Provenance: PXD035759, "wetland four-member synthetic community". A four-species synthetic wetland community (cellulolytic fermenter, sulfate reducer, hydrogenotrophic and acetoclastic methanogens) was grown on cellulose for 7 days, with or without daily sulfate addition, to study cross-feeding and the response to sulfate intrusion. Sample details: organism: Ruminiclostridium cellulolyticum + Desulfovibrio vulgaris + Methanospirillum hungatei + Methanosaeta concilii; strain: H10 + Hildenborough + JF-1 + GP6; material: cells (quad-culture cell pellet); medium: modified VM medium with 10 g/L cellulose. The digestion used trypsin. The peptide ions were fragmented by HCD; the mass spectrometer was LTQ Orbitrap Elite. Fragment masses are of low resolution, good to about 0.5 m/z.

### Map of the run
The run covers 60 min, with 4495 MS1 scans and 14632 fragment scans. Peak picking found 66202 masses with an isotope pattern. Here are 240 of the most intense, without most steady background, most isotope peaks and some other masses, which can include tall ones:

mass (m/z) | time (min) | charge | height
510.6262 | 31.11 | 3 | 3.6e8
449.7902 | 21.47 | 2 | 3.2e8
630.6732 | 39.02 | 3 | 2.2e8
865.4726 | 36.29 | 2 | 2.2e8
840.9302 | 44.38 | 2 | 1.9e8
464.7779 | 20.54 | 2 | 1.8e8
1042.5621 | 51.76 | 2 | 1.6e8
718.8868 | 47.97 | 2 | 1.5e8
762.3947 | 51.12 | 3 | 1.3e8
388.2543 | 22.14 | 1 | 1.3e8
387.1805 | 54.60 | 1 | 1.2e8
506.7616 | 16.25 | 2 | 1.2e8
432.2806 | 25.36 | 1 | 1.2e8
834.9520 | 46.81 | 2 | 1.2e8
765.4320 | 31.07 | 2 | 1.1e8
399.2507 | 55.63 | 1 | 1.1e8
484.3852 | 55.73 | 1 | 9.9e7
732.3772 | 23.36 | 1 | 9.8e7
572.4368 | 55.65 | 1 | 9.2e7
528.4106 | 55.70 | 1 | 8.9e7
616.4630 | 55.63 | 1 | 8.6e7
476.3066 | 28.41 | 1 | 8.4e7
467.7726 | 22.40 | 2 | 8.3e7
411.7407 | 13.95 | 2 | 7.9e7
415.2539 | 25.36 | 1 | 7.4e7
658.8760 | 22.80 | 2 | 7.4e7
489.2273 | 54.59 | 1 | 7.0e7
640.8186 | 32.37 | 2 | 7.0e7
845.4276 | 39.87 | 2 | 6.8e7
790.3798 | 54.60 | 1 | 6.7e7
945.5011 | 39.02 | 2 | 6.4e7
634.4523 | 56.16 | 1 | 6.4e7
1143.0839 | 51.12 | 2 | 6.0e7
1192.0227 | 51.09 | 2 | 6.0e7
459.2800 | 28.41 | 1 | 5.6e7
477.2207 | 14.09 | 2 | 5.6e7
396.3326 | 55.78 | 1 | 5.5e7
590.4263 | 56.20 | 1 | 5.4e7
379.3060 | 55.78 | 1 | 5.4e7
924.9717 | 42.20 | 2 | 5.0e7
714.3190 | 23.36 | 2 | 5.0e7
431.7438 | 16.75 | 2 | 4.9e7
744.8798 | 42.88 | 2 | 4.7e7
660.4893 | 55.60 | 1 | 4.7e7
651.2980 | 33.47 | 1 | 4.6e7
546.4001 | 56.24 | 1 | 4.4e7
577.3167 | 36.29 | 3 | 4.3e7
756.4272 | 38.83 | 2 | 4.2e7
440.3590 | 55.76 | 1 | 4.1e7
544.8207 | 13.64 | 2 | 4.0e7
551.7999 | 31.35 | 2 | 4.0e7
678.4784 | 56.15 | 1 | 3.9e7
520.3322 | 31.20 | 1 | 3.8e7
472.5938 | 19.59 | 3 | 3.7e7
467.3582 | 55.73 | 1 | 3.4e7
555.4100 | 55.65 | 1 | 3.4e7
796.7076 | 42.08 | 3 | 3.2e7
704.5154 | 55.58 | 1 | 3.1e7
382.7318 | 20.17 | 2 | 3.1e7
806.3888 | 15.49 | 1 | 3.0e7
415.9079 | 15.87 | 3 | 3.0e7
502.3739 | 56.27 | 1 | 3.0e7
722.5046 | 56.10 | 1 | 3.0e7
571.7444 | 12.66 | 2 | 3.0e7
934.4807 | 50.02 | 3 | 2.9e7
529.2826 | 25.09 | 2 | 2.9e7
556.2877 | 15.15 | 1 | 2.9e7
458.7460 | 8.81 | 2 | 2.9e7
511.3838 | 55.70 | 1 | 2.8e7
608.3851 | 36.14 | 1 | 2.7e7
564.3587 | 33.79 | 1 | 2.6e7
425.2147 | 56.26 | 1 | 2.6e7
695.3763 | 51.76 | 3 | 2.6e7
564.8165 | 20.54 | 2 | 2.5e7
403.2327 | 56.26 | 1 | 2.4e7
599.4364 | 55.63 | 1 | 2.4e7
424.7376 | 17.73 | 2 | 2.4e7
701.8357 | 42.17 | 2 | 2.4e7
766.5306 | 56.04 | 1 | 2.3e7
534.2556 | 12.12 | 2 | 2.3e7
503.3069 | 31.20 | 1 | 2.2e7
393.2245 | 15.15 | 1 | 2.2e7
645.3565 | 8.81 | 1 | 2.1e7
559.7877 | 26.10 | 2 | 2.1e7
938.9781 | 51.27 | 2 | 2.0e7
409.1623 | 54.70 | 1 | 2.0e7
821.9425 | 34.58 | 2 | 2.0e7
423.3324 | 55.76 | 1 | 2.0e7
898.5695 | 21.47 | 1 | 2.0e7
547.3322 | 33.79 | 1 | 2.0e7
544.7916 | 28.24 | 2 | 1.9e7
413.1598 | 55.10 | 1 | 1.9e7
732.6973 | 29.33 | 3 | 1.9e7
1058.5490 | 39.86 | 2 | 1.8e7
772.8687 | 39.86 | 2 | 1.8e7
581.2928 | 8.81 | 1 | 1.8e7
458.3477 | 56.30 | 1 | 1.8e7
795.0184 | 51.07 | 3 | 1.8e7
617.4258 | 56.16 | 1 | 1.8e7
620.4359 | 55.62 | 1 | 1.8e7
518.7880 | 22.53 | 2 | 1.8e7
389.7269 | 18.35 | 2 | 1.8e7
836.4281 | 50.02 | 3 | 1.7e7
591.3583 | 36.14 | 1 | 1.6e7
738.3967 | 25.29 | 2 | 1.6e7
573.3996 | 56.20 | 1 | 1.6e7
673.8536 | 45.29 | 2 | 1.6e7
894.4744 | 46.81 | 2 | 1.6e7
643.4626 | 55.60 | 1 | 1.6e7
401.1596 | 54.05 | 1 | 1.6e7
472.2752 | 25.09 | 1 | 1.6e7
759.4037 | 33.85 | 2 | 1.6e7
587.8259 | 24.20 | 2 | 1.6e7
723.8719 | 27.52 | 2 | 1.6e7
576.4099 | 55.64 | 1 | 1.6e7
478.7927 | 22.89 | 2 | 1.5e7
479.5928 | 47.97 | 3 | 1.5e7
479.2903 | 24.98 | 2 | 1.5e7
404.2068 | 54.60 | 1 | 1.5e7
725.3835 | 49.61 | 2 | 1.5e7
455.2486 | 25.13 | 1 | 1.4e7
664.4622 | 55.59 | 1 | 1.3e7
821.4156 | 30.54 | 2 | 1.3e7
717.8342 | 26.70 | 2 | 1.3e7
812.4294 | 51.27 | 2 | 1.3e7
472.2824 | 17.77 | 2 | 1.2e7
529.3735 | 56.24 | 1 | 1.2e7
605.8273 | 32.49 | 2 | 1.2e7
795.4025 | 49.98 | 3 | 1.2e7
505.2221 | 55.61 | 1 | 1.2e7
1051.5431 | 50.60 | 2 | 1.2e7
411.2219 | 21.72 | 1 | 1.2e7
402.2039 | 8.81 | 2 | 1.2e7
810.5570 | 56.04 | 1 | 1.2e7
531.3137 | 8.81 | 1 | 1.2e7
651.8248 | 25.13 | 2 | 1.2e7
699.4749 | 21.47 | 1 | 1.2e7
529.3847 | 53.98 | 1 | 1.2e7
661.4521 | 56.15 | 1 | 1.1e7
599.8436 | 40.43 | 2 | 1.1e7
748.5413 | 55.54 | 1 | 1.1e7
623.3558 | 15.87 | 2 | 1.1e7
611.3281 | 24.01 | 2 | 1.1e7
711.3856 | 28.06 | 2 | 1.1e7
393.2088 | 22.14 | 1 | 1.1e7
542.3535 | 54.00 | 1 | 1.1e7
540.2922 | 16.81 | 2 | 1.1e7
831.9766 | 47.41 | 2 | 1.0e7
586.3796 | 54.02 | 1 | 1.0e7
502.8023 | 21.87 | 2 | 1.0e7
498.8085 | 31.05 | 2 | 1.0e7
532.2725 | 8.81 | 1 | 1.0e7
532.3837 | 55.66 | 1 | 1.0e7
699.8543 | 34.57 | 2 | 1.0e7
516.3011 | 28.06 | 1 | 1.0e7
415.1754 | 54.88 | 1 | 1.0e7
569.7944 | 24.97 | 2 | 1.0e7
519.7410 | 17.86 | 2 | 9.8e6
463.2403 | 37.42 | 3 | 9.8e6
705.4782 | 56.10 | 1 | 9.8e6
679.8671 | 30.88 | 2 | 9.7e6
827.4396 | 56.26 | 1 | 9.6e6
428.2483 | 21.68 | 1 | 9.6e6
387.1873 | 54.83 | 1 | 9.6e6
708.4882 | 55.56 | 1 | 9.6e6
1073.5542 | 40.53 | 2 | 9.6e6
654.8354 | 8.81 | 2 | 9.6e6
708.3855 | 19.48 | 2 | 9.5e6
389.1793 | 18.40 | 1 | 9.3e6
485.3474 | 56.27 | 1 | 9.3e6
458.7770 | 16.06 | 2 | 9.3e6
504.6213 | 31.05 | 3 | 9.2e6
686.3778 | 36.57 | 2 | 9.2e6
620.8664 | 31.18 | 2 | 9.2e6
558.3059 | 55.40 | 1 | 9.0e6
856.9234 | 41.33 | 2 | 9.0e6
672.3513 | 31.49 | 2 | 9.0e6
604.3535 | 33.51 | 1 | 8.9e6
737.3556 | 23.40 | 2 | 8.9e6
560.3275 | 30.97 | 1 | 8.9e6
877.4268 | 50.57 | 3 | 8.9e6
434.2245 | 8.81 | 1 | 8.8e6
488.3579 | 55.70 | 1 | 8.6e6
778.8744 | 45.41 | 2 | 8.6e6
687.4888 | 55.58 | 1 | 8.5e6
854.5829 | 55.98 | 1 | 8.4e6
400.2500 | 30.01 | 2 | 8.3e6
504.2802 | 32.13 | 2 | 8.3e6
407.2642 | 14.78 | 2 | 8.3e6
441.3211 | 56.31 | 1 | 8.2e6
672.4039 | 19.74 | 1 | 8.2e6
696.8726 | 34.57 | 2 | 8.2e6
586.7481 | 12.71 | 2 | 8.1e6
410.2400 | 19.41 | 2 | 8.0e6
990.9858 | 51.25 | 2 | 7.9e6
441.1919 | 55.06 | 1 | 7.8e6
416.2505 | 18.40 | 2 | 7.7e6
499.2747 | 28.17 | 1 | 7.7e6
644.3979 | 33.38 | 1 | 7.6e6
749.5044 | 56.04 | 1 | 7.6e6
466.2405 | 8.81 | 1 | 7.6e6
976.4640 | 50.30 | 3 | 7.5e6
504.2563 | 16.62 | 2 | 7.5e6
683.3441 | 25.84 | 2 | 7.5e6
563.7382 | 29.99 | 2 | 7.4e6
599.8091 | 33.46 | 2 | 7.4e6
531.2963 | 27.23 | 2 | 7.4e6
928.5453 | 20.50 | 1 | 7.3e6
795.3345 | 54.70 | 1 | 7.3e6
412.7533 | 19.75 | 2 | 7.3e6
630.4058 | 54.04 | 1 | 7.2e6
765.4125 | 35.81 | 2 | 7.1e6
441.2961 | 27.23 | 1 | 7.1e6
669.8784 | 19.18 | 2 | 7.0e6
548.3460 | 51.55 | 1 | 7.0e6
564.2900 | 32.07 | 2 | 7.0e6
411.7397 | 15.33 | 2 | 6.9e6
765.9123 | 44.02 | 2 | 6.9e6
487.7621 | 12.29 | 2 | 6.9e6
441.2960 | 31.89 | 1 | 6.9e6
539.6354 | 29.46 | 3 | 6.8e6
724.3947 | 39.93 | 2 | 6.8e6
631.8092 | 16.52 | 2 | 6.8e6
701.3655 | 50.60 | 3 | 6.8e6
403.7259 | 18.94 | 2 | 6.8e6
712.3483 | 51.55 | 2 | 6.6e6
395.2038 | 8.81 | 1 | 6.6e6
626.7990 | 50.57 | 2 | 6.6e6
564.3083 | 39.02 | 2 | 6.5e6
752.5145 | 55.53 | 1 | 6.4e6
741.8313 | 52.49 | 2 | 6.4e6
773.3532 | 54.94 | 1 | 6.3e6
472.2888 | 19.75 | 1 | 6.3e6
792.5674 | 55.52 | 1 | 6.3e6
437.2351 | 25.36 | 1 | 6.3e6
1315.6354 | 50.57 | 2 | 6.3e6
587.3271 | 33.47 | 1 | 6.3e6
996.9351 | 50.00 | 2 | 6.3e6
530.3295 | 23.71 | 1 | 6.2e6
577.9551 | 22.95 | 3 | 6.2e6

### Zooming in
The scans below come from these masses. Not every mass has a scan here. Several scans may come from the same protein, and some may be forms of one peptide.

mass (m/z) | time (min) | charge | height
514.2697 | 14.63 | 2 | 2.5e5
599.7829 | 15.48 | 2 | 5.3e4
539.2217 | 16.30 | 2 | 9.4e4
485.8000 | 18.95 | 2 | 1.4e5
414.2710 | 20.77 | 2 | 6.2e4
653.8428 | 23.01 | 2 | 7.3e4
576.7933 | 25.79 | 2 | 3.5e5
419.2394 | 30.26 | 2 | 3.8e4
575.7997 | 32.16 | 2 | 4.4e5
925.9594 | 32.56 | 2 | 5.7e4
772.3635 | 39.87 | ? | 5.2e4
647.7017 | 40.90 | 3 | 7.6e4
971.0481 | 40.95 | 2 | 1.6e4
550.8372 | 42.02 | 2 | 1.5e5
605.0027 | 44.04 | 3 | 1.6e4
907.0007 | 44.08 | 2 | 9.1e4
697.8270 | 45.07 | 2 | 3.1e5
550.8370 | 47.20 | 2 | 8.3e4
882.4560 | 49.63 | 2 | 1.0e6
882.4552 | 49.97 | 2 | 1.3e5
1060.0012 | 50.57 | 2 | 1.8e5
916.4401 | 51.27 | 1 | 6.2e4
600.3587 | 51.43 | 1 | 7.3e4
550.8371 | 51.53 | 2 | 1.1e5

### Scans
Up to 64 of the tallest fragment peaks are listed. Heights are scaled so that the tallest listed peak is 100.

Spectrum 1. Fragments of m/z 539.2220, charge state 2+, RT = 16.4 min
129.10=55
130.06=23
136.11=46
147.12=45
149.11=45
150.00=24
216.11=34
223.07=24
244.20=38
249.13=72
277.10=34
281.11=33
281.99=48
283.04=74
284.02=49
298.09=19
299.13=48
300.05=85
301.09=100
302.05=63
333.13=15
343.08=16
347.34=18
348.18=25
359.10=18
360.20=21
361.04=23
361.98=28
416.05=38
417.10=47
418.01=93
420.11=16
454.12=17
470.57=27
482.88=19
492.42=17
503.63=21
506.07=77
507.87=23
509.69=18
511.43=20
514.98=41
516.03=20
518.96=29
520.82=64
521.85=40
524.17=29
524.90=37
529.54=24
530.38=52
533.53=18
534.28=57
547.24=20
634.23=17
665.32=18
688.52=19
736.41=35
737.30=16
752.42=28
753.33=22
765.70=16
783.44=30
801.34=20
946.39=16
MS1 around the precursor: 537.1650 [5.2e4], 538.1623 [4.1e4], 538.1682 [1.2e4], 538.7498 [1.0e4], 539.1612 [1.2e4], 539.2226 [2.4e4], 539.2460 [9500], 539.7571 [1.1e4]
Potential peptides: no confident match

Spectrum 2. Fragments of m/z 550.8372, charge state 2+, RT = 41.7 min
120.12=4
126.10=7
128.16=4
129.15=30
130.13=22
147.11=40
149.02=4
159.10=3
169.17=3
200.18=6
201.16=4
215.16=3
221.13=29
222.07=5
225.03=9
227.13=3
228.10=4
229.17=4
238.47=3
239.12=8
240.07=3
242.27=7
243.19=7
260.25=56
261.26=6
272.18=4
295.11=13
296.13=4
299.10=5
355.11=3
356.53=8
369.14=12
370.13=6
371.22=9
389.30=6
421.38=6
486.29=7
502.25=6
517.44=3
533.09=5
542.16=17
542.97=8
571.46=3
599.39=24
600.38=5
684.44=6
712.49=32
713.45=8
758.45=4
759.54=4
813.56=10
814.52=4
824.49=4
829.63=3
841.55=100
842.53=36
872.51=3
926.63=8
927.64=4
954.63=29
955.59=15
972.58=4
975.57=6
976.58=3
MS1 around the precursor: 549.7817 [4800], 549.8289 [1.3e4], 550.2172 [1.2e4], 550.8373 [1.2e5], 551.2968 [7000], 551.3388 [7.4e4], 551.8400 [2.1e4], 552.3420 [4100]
Potential peptides:
- DILKENKLK: more likely than not, 70%
Protein: Cobalamin B12-binding domain protein (Ccel_2387, B8I5I4), if the peptide is right
Annotation: y1-H2O = 129.15, y1 = 147.11, b2 = 229.17, y2-H2O = 242.27, y2 = 260.25, y3-NH3 or y6-H2O^2 = 371.22, precursor-H2O^2 = 542.16, b5 = 599.39, b5+i = 600.38, b6 = 713.45, y6 = 759.54, a7 = 813.56, b7-NH3 = 824.49, b7 = 841.55, b7+i = 842.53, y7 = 872.51, a8 = 926.63, b8 = 954.63, b8+i = 955.59

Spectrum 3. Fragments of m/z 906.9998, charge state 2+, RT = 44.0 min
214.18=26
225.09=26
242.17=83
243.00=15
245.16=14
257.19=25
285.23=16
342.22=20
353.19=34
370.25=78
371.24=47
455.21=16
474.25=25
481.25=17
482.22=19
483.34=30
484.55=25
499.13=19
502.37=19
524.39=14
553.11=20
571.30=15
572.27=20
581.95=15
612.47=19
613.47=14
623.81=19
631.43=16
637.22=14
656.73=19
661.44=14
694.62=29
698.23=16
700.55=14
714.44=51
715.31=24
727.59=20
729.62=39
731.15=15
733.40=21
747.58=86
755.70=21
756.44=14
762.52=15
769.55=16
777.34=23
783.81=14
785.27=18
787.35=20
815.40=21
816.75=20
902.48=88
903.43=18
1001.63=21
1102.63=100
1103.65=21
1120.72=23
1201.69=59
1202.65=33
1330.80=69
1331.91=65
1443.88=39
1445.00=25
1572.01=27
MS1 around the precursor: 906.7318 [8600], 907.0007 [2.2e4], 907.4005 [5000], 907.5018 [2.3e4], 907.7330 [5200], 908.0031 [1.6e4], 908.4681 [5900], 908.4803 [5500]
Potential peptides:
- IQQIEVTVSTPDELIK: almost certain, 99%
Protein: S-layer domain protein (Ccel_2393, B8I5J0)
Annotation: a2 = 214.18, b2-NH3 = 225.09, b2 = 242.17, a3 = 342.22, b3-NH3 = 353.19, b3 = 370.25, b4 = 483.34, y4 = 502.37, b5 = 612.47, y6 = 714.44, y6+i = 715.31, y7 = 815.40, y8 = 902.48, y8+i = 903.43, y9 = 1001.63, y10 = 1102.63, y10+i = 1103.65, y11 = 1201.69, y11+i = 1202.65, y12 = 1330.80, y12+i = 1331.91, y13 = 1443.88, y13+i = 1445.00, y14 = 1572.01

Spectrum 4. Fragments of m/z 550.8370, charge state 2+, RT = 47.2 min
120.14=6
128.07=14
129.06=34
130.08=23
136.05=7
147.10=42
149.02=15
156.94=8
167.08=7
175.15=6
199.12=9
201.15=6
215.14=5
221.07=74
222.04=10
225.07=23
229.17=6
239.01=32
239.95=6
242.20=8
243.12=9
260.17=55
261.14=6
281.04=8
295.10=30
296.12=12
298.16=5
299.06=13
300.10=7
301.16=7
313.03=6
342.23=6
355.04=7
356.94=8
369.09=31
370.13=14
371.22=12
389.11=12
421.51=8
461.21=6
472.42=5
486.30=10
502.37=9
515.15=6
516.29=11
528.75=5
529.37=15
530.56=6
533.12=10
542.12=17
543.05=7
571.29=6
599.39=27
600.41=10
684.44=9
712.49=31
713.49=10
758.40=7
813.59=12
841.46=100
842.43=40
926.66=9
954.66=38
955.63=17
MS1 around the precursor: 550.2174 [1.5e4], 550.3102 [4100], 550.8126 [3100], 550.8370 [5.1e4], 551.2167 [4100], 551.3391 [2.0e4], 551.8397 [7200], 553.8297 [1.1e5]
Potential peptides:
- DILKENKLK: more likely than not, 70%
Protein: Cobalamin B12-binding domain protein (Ccel_2387, B8I5I4), if the peptide is right
Annotation: y1-H2O = 129.06, y1 = 147.10, a2 = 201.15, b2 = 229.17, y2-H2O = 242.20, y2-NH3 = 243.12, y2 = 260.17, b3 = 342.23, y4 = 502.37, precursor-H2O^2 = 542.12, a5 = 571.29, b5 = 599.39, b5+i = 600.41, b7 = 841.46, b7+i = 842.43, b8 = 954.66, b8+i = 955.63

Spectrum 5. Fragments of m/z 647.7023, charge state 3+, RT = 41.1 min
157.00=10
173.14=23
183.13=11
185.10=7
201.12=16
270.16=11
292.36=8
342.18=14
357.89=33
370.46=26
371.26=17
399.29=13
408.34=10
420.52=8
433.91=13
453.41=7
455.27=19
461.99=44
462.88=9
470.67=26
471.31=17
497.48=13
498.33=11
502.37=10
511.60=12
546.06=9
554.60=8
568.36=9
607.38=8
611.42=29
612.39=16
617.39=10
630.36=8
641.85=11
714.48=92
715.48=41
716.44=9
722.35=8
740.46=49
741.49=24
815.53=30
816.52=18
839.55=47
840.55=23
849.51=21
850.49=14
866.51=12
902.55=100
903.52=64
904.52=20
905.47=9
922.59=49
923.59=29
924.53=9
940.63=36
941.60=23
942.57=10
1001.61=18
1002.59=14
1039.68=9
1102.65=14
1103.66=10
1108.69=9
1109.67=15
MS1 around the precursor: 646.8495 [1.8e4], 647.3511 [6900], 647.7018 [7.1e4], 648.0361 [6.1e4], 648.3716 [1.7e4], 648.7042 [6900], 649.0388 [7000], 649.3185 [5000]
Relative to scan 3, this peptide measures about 128.10 Da heavier. Shared peaks include that scan's y4, y6, y7, y8, y9 and y10. Moved by the same mass: scan 3's b4 to 611.42 (b5 here), b5 to 740.46 (b6 here).
Potential peptides:
- KIQQIEVTVSTPDELIK: almost certain, 99%
Protein: S-layer domain protein (Ccel_2393, B8I5J0)
Annotation: y6^2 = 357.89, y7^2 = 408.34, b7^2 = 420.52, b8-H2O^2 = 461.99, y4 = 502.37, b9-H2O^2 = 511.60, b5 = 611.42, y5 = 617.39, precursor-H2O^3 = 641.85, y6 = 714.48, y6+i = 715.48, b6 = 740.46, b6+i = 741.49, y7 = 815.53, y7+i = 816.52, b7 = 839.55, b7+i = 840.55, y8 = 902.55, y8+i = 903.52, b8-H2O = 922.59, b8-H2O+i = 923.59, b8 = 940.63, b8+i = 941.60, y9 = 1001.61, y9+i = 1002.59, b9 = 1039.68, y10 = 1102.65, y10+i = 1103.66, b10-H2O = 1108.69

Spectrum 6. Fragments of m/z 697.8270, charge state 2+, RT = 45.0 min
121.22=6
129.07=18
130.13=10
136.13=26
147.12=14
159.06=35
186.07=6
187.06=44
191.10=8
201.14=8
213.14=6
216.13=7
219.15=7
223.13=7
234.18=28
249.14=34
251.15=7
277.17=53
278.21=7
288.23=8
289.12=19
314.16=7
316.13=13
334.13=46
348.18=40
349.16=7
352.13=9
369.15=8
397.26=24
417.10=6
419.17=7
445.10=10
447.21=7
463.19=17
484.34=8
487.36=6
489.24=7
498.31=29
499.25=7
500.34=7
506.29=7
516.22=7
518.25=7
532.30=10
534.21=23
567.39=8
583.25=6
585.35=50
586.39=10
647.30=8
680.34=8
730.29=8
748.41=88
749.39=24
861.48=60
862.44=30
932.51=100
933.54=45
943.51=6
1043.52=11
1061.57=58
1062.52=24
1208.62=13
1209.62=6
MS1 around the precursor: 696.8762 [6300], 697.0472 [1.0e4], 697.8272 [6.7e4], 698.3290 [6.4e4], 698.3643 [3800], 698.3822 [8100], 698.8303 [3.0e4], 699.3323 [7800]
Potential peptides:
- DAFEALYSTYSK: almost certain, 99%
Protein: Oligopeptidase F (Ccel_3460, B8I285)
Annotation: y1-H2O = 129.07, immonium Y = 136.13, y1 = 147.12, a2 = 159.06, b2 = 187.06, y2-H2O = 216.13, y2 = 234.18, b3-H2O = 316.13, b3 = 334.13, y3 = 397.26, b4-H2O = 445.10, b4 = 463.19, y4 = 498.31, y4+i = 499.25, a5 = 506.29, b5-H2O = 516.22, b5 = 534.21, y5-H2O = 567.39, y5 = 585.35, y5+i = 586.39, b6 = 647.30, y6-H2O = 730.29, y6 = 748.41, y6+i = 749.39, y7 = 861.48, y7+i = 862.44, y8 = 932.51, y8+i = 933.54, y9-H2O = 1043.52, y9 = 1061.57, y9+i = 1062.52, y10 = 1208.62, y10+i = 1209.62

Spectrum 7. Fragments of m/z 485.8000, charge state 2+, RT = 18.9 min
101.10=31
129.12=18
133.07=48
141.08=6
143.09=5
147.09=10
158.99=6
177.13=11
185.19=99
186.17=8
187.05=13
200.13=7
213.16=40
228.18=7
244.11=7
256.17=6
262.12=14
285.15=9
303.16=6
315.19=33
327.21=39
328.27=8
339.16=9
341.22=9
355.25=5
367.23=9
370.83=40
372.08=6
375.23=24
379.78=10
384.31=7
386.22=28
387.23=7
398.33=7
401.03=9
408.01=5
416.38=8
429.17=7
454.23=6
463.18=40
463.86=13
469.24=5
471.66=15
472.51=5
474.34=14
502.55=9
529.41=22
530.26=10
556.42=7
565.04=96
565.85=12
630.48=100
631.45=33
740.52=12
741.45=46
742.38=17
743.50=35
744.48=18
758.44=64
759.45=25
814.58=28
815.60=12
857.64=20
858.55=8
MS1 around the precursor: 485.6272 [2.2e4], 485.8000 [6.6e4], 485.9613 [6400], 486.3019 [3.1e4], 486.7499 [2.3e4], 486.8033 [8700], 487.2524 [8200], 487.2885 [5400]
Potential peptides:
- IVQGVVIDK: almost certain, 99%
Protein: Thermosome subunit alpha (thsA, F4BUI2, Methanothrix soehngenii)
Annotation: y1-H2O = 129.12, y1 = 147.09, a2 = 185.19, b2 = 213.16, y2-H2O = 244.11, y2 = 262.12, b3 = 341.22, y3 = 375.23, y7^2 = 379.78, b4 = 398.33, y8^2 = 429.17, a5 = 469.24, y4 = 474.34, y5-NH3 = 556.42, y6 = 630.48, y6+i = 631.45, y7 = 758.44, y7+i = 759.45, y8 = 857.64, y8+i = 858.55

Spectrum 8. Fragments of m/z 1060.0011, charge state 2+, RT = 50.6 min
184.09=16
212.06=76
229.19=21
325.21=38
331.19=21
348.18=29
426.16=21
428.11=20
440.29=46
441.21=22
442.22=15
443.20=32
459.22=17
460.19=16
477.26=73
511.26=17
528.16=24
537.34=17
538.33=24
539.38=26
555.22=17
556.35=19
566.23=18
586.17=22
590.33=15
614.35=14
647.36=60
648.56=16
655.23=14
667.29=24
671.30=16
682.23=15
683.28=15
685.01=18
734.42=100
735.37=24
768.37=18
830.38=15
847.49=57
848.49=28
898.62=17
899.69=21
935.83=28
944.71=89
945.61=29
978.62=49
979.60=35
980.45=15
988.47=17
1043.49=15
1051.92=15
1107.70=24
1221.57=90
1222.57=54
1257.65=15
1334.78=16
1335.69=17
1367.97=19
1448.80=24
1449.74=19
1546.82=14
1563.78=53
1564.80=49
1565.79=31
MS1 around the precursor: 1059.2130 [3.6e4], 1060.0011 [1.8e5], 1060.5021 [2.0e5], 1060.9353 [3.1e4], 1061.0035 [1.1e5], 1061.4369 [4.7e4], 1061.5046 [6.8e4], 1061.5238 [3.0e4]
Potential peptides:
- SGSPNIDNINEMLSGIENSK: almost certain, 99%
Protein: Rhomboid family protein (Ccel_1860, B8I365)
Annotation: y3-NH3 = 331.19, y3 = 348.18, b5-NH3 = 426.16, b5 = 443.20, y4-H2O = 459.22, y4 = 477.26, b6-H2O = 538.33, b6-NH3 = 539.38, b6 = 556.35, y5 = 590.33, y6 = 647.36, b7 = 671.30, y7 = 734.42, y7+i = 735.37, b8-NH3 = 768.37, y8 = 847.49, y8+i = 848.49, y17^2 = 944.71, y9 = 978.62, y9+i = 979.60, y18^2 = 988.47, y10 = 1107.70, y11 = 1221.57, y11+i = 1222.57, y12 = 1334.78, y13 = 1448.80, y13+i = 1449.74, y14-NH3 = 1546.82, y14 = 1563.78, y14+i = 1564.80

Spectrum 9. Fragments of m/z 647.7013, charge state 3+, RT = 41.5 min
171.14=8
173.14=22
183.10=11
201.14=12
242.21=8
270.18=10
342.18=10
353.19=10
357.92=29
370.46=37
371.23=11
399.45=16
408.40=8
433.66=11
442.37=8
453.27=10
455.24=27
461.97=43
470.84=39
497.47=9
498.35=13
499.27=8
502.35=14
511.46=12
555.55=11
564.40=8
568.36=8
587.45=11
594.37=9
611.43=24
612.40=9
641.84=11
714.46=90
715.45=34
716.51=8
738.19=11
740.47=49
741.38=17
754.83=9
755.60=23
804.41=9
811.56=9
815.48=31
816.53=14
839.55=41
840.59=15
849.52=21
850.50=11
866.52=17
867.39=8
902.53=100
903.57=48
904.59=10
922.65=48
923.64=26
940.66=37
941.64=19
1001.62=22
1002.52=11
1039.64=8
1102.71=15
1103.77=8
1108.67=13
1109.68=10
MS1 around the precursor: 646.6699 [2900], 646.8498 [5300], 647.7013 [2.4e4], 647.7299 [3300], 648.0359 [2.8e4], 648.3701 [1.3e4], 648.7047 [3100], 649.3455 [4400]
Same precursor as scan 5 and at about the same time. The peaks in common include that scan's y4, y6, y6^2, y7, y7^2, y8, y9 and y10.
Potential peptides:
- KIQQIEVTVSTPDELIK: almost certain, 99%
Protein: S-layer domain protein (Ccel_2393, B8I5J0)
Annotation: y6^2 = 357.92, y7^2 = 408.40, b8-H2O^2 = 461.97, b8^2 = 470.84, b4 = 498.35, y4 = 502.35, b9-H2O^2 = 511.46, b5-NH3 = 594.37, b5 = 611.43, b5+i = 612.40, precursor-H2O^3 = 641.84, y6 = 714.46, y6+i = 715.45, b6 = 740.47, b6+i = 741.38, a7 = 811.56, y7 = 815.48, y7+i = 816.53, b7 = 839.55, b7+i = 840.59, y8 = 902.53, y8+i = 903.57, b8 = 940.66, b8+i = 941.64, y9 = 1001.62, y9+i = 1002.52, b9 = 1039.64, y10 = 1102.71, y10+i = 1103.77, b10-H2O = 1108.67, b10-H2O+i = 1109.68

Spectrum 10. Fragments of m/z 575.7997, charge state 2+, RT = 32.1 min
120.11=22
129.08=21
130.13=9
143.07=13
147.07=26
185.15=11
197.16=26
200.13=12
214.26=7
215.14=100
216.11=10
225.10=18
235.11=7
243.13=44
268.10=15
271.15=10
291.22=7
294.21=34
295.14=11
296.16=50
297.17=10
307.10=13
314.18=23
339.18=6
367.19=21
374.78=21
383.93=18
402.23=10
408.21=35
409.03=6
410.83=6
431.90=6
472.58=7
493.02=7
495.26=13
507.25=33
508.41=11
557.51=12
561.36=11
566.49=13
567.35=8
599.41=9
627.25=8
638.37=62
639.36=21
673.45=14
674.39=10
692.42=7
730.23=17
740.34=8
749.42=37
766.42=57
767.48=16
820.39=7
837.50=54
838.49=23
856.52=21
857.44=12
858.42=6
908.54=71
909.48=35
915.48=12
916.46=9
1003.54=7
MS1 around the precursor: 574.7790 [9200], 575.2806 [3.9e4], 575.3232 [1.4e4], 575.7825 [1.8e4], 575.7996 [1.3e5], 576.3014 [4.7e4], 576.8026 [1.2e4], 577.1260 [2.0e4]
Potential peptides:
- ELAAQMVNFK: almost certain, 99%
Protein: Oligopeptidase F (Ccel_3460, B8I285)
Annotation: immonium F = 120.11, y1-H2O = 129.08, y1 = 147.07, a2 = 215.14, b2-H2O = 225.10, b2 = 243.13, y2 = 294.21, b3-H2O = 296.16, b3 = 314.18, b4-H2O = 367.19, y6^2 = 383.93, y3 = 408.21, y3+i = 409.03, b5-H2O = 495.26, y4 = 507.25, y4+i = 508.41, b6-NH3 = 627.25, y5 = 638.37, y5+i = 639.36, y6-NH3 = 749.42, y6 = 766.42, y6+i = 767.48, y7-NH3 = 820.39, y7 = 837.50, y7+i = 838.49, y8 = 908.54, y8+i = 909.48, y9-H2O = 1003.54

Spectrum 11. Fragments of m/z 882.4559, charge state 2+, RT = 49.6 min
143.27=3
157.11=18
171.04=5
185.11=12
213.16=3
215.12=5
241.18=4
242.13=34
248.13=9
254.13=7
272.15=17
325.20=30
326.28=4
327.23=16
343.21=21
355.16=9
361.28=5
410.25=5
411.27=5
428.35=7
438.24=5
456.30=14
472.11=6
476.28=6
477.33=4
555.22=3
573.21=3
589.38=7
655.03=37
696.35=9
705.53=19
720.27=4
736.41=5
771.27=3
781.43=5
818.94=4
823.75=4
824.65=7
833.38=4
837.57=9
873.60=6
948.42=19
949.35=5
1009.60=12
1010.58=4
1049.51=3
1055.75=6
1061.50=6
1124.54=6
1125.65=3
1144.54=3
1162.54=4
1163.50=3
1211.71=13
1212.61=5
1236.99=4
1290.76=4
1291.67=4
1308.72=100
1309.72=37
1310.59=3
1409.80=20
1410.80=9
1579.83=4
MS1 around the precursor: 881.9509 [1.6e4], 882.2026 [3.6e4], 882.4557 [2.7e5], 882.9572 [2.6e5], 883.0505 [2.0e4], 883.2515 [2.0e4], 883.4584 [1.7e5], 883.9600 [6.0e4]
Potential peptides:
- AIGLTPSDGDTFLDITK: almost certain, 99%
Protein: S-layer domain protein (Ccel_2393, B8I5J0)
Annotation: a2 = 157.11, b2 = 185.11, b3 = 242.13, y2 = 248.13, a4 = 327.23, y3-H2O = 343.21, b4 = 355.16, y3 = 361.28, a5 = 428.35, b5-H2O = 438.24, b5 = 456.30, y4 = 476.28, y5 = 589.38, y12^2 = 655.03, y13-H2O^2 = 696.35, y13^2 = 705.53, y6 = 736.41, y7 = 837.57, precursor-H2O^2 = 873.60, y9 = 1009.60, y10 = 1124.54, y10+i = 1125.65, y11 = 1211.71, y11+i = 1212.61, y12-H2O = 1290.76, y12 = 1308.72, y12+i = 1309.72, y13 = 1409.80, y13+i = 1410.80, y15 = 1579.83

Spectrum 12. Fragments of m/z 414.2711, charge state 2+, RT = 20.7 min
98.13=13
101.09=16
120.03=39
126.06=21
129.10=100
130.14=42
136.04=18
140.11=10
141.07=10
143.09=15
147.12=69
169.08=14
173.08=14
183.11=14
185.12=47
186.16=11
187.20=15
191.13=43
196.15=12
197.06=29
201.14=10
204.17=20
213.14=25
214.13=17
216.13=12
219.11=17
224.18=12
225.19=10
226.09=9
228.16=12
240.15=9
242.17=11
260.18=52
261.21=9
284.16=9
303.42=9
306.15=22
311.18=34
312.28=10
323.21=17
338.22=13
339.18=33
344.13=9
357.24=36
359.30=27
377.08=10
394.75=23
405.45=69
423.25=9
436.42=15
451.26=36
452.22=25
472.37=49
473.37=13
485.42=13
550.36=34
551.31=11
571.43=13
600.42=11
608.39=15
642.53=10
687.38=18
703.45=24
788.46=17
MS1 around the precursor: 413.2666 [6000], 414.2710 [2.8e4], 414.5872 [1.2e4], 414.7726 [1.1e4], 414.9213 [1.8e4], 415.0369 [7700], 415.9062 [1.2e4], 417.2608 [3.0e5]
Potential peptides:
- QGGLLVIK: almost certain, 98%
Protein: Acetate--CoA ligase (Mhun_1721, Q2FLK7, Methanospirillum hungatei)
Annotation: a1 = 101.09, y1-H2O = 129.10, y1 = 147.12, b2-NH3 = 169.08, y2-H2O = 242.17, y2 = 260.18, b4-H2O = 338.22, y3 = 359.30, precursor-H2O^2 = 405.45, b5-H2O = 451.26, y4 = 472.37, y4+i = 473.37, b6-H2O = 550.36, y6 = 642.53

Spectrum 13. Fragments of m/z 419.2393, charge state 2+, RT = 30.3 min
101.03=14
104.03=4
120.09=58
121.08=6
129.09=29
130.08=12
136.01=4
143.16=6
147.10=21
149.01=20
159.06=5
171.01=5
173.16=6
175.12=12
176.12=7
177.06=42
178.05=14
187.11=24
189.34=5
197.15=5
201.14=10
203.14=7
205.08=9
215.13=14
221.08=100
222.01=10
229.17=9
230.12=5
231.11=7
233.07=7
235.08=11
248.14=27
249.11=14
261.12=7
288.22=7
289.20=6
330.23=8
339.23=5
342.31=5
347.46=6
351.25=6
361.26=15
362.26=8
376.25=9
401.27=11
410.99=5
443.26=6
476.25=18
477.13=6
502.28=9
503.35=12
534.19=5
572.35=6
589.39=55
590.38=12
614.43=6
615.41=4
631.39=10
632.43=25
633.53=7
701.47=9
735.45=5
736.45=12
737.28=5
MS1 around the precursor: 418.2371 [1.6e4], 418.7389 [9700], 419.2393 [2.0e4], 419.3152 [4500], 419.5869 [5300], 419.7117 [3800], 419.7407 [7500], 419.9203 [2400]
Against scan 11, the neutral mass is about 926.43 Da lighter. Recurring here: that scan's y2, y3, y4, y5 and y6.
Potential peptides:
- TFLDITK: almost certain, 99%
Protein: S-layer domain protein (Ccel_2393, B8I5J0)
Annotation: immonium F = 120.09, y1-H2O = 129.09, y1 = 147.10, a2 = 221.08, y2 = 248.14, b2 = 249.11, y3 = 361.26, b3 = 362.26, y4 = 476.25, y5 = 589.39, y6 = 736.45, y6+i = 737.28

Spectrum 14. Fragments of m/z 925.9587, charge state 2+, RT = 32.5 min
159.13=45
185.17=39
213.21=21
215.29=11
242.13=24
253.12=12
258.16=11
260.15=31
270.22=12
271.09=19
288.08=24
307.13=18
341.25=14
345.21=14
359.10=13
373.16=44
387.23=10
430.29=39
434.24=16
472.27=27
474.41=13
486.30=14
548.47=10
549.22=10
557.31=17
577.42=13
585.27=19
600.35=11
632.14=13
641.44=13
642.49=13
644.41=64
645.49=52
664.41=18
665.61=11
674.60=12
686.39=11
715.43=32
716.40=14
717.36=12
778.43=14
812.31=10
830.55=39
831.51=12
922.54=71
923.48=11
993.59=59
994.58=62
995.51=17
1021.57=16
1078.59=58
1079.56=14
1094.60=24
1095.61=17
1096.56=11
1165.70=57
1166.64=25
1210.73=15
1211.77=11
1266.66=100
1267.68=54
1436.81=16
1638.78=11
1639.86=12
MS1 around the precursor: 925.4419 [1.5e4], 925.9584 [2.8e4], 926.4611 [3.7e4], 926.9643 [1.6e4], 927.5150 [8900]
Potential peptides:
- LVN(+0.98)SGITSGVGSNSFGPEK: highly likely, 95%
Protein: S-layer domain protein (Ccel_2393, B8I5J0)
Annotation: a2 = 185.17, b2 = 213.21, y2-H2O = 258.16, y3 = 373.16, a4 = 387.23, y4 = 430.29, b5 = 472.27, a6 = 557.31, y5 = 577.42, b6 = 585.27, y6 = 664.41, b7 = 686.39, y7 = 778.43, b9 = 830.55, b9+i = 831.51, y9 = 922.54, y9+i = 923.48, y10 = 1021.57, y11 = 1078.59, y11+i = 1079.56, y12 = 1165.70, y12+i = 1166.64, y13 = 1266.66, y13+i = 1267.68, y15 = 1436.81, y17 = 1638.78, y17+i = 1639.86

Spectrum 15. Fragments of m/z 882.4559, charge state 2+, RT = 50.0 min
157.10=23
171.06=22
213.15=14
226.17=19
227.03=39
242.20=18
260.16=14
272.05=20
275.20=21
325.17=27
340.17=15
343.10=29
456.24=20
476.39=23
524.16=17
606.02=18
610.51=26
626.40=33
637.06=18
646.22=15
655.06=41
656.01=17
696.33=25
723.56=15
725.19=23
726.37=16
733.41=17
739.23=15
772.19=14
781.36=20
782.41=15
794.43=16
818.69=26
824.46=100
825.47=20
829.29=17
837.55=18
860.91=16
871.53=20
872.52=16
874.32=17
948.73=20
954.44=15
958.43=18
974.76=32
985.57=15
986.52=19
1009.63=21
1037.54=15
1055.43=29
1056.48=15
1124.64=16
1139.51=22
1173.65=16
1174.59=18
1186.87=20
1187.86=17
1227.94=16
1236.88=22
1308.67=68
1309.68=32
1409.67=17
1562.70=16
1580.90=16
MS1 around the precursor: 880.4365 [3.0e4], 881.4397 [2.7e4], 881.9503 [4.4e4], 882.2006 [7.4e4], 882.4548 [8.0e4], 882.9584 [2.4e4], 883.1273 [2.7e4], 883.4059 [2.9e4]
The same precursor as scan 11 and at about the same time. Shared peaks include scan 11's b5, y4, y7, y9, y10, y12, y12^2 and y13.
Potential peptides:
- AIGLTPSDGDTFLDITK: almost certain, 99%
Protein: S-layer domain protein (Ccel_2393, B8I5J0)
Annotation: a2 = 157.10, b3 = 242.20, b5 = 456.24, y4 = 476.39, y12^2 = 655.06, b9-H2O = 794.43, y7 = 837.55, y9 = 1009.63, y10 = 1124.64, y12 = 1308.67, y12+i = 1309.68, y13 = 1409.67

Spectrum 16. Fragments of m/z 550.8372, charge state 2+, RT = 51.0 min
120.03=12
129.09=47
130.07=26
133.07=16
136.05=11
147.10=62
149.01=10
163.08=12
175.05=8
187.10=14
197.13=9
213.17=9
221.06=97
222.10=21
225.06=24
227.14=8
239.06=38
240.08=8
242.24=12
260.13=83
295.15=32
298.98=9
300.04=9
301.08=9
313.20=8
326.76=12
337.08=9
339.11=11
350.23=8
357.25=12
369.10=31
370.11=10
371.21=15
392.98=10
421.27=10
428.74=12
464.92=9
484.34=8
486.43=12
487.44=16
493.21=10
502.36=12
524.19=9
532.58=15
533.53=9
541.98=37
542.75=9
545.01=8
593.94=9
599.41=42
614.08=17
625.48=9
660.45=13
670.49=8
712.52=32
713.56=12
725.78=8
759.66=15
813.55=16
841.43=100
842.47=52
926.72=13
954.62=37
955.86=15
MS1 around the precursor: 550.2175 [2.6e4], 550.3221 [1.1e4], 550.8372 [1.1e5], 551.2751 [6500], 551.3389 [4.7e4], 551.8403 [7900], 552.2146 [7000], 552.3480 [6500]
Potential peptides:
- DILKENKLK: more likely than not, 75%
Protein: Cobalamin B12-binding domain protein (Ccel_2387, B8I5I4), if the peptide is right
Annotation: y1-H2O = 129.09, y1 = 147.10, y2-H2O = 242.24, y2 = 260.13, y3-NH3 or y6-H2O^2 = 371.21, y4 = 502.36, precursor-H2O^2 = 541.98, b5 = 599.41, y6 = 759.66, b7 = 841.43, b7+i = 842.47, b8 = 954.62

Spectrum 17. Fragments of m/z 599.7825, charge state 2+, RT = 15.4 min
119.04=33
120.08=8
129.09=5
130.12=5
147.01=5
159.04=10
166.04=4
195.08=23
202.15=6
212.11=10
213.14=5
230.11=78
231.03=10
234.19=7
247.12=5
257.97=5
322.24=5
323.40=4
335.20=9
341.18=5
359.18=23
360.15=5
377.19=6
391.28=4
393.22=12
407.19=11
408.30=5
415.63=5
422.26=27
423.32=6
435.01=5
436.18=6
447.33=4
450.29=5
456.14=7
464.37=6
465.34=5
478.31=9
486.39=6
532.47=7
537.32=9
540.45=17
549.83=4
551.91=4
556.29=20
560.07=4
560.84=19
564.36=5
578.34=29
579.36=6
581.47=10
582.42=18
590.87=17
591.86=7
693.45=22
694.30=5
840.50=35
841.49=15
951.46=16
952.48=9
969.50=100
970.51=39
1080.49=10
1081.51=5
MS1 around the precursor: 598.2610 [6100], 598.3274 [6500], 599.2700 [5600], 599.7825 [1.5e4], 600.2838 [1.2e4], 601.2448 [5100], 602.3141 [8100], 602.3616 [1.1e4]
Potential peptides:
- TQEFDGVSTSK: almost certain, 99%
Protein: S-layer domain protein (Ccel_2393, B8I5J0)
Annotation: immonium F = 120.08, y1-H2O = 129.09, y1 = 147.01, a2 = 202.15, b2-H2O = 212.11, b2 = 230.11, y2 = 234.19, y3 = 335.20, b3-H2O = 341.18, b3 = 359.18, b3+i = 360.15, y4 = 422.26, y4+i = 423.32, a4 = 478.31, y10-H2O^2 = 540.45, y6 = 578.34, y6+i = 579.36, precursor-H2O^2 = 590.87, y7 = 693.45, y7+i = 694.30, y8 = 840.50, y8+i = 841.49, y9-H2O = 951.46, y9 = 969.50, y9+i = 970.51, y10-NH3 = 1080.49, y10-NH3+i = 1081.51

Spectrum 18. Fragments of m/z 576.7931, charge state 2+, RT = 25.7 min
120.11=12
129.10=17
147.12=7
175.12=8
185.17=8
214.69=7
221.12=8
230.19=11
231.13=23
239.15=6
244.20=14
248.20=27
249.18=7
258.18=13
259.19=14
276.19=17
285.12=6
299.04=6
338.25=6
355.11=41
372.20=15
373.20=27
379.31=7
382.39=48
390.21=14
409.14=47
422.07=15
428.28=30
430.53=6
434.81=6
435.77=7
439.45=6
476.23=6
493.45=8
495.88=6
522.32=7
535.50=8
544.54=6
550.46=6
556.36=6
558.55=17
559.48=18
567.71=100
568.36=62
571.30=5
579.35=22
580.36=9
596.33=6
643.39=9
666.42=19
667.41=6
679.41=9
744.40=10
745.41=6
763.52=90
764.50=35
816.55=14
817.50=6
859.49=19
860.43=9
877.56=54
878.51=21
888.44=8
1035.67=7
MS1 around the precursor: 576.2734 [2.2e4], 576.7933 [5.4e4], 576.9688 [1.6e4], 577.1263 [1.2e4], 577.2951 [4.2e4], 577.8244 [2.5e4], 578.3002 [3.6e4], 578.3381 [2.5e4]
Potential peptides: not identified

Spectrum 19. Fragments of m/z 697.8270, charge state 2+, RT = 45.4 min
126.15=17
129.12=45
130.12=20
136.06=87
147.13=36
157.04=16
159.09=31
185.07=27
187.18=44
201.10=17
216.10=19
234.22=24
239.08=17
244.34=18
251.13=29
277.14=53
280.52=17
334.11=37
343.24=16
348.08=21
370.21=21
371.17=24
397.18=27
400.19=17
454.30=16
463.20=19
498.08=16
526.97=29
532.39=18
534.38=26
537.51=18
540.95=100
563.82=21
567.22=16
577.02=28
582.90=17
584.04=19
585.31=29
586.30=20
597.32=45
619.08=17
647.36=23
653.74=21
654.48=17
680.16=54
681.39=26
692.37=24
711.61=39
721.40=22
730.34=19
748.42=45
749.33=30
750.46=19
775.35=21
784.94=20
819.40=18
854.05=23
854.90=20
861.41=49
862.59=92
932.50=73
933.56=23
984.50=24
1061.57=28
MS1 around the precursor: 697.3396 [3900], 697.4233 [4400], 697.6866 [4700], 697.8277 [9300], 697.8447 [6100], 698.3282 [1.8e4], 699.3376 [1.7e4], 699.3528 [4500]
The same precursor as scan 6 and at about the same time. Recurring here: scan 6's y1, y2, y3, y5, y6, y7, y8 and y9.
Potential peptides:
- DAFEALYSTYSK: almost certain, 99%
Protein: Oligopeptidase F (Ccel_3460, B8I285)
Annotation: y1-H2O = 129.12, immonium Y = 136.06, y1 = 147.13, a2 = 159.09, b2 = 187.18, y2 = 234.22, b3 = 334.11, y3 = 397.18, b4 = 463.20, b5 = 534.38, y5 = 585.31, b6 = 647.36, y6-H2O = 730.34, y6 = 748.42, y7 = 861.41, y8 = 932.50, y8+i = 933.56, y9 = 1061.57

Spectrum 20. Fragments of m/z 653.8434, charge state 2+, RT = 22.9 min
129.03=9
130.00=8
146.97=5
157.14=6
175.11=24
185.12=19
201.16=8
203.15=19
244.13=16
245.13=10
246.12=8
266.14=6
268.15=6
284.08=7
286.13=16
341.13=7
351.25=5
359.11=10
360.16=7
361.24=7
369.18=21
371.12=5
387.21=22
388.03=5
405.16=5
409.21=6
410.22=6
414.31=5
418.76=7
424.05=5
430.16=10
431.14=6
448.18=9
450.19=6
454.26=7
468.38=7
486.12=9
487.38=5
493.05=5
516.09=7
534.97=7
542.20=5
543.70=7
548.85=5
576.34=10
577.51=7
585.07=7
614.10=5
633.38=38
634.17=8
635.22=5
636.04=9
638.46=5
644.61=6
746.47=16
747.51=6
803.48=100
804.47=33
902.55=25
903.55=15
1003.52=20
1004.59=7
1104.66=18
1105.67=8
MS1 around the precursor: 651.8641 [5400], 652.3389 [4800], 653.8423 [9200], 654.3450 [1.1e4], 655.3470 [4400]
Potential peptides:
- TTTTVGLGQAMAR: almost certain, 99%
Protein: Formate--tetrahydrofolate ligase (fhs, B8I3S9)
Annotation: y1-H2O = 157.14, a2 or y1 = 175.11, b2-H2O = 185.12, b2 = 203.15, b3-H2O = 286.13, b4-H2O = 387.21, b4-H2O+i = 388.03, b4 = 405.16, y4 = 448.18, y5 = 576.34, y6 = 633.38, y7 = 746.47, y7+i = 747.51, y8 = 803.48, y8+i = 804.47, y9 = 902.55, y9+i = 903.55, y10 = 1003.52, y10+i = 1004.59, y11 = 1104.66, y11+i = 1105.67

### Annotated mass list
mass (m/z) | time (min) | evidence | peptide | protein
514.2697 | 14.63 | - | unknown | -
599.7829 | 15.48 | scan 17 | TQEFDGVSTSK | S-layer domain protein (B8I5J0)
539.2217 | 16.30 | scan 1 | unknown | -
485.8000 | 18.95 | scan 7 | IVQGVVIDK | thsA
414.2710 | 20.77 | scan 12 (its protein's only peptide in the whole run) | QGGLLVIK | Acetate--CoA ligase (Q2FLK7) (rests on one peptide)
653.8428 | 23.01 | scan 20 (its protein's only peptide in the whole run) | TTTTVGLGQAMAR | fhs (rests on one peptide)
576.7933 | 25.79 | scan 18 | unknown | -
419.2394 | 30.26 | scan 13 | TFLDITK | S-layer domain protein (B8I5J0)
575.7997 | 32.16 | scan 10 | ELAAQMVNFK | Oligopeptidase F (B8I285)
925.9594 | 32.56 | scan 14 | LVN(+0.98)SGITSGVGSNSFGPEK | S-layer domain protein (B8I5J0)
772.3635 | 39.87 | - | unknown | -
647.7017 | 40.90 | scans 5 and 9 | KIQQIEVTVSTPDELIK | S-layer domain protein (B8I5J0)
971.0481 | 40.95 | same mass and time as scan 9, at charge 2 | KIQQIEVTVSTPDELIK | S-layer domain protein (B8I5J0)
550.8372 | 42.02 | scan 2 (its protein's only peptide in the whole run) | DILKENKLK (uncertain) | Cobalamin B12-binding domain protein (B8I5I4), if the peptide is right (rests on one peptide)
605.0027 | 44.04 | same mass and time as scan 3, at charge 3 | IQQIEVTVSTPDELIK | S-layer domain protein (B8I5J0)
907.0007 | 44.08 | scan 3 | IQQIEVTVSTPDELIK | S-layer domain protein (B8I5J0)
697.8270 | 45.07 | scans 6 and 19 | DAFEALYSTYSK | Oligopeptidase F (B8I285)
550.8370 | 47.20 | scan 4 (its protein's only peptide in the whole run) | DILKENKLK (uncertain) | Cobalamin B12-binding domain protein (B8I5I4), if the peptide is right (rests on one peptide)
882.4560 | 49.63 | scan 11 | AIGLTPSDGDTFLDITK | S-layer domain protein (B8I5J0)
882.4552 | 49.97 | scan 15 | AIGLTPSDGDTFLDITK | S-layer domain protein (B8I5J0)
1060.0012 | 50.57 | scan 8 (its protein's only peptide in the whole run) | SGSPNIDNINEMLSGIENSK | Rhomboid family protein (B8I365) (rests on one peptide)
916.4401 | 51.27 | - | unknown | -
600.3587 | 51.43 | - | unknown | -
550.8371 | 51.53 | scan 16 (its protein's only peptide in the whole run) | DILKENKLK (uncertain) | Cobalamin B12-binding domain protein (B8I5I4), if the peptide is right (rests on one peptide)

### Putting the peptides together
- Scans 3, 5, 9, 11, 13, 14, 15 and 17: 6 peptides of S-layer domain protein (Ccel_2393, B8I5J0). These scans cover residues 48-66, 80-96, 227-243 and 475-485 of its 522 residues.
- Scans 6, 10 and 19: 2 peptides of Oligopeptidase F (Ccel_3460, B8I285). These scans cover residues 40-49 and 218-229 of its 601 residues.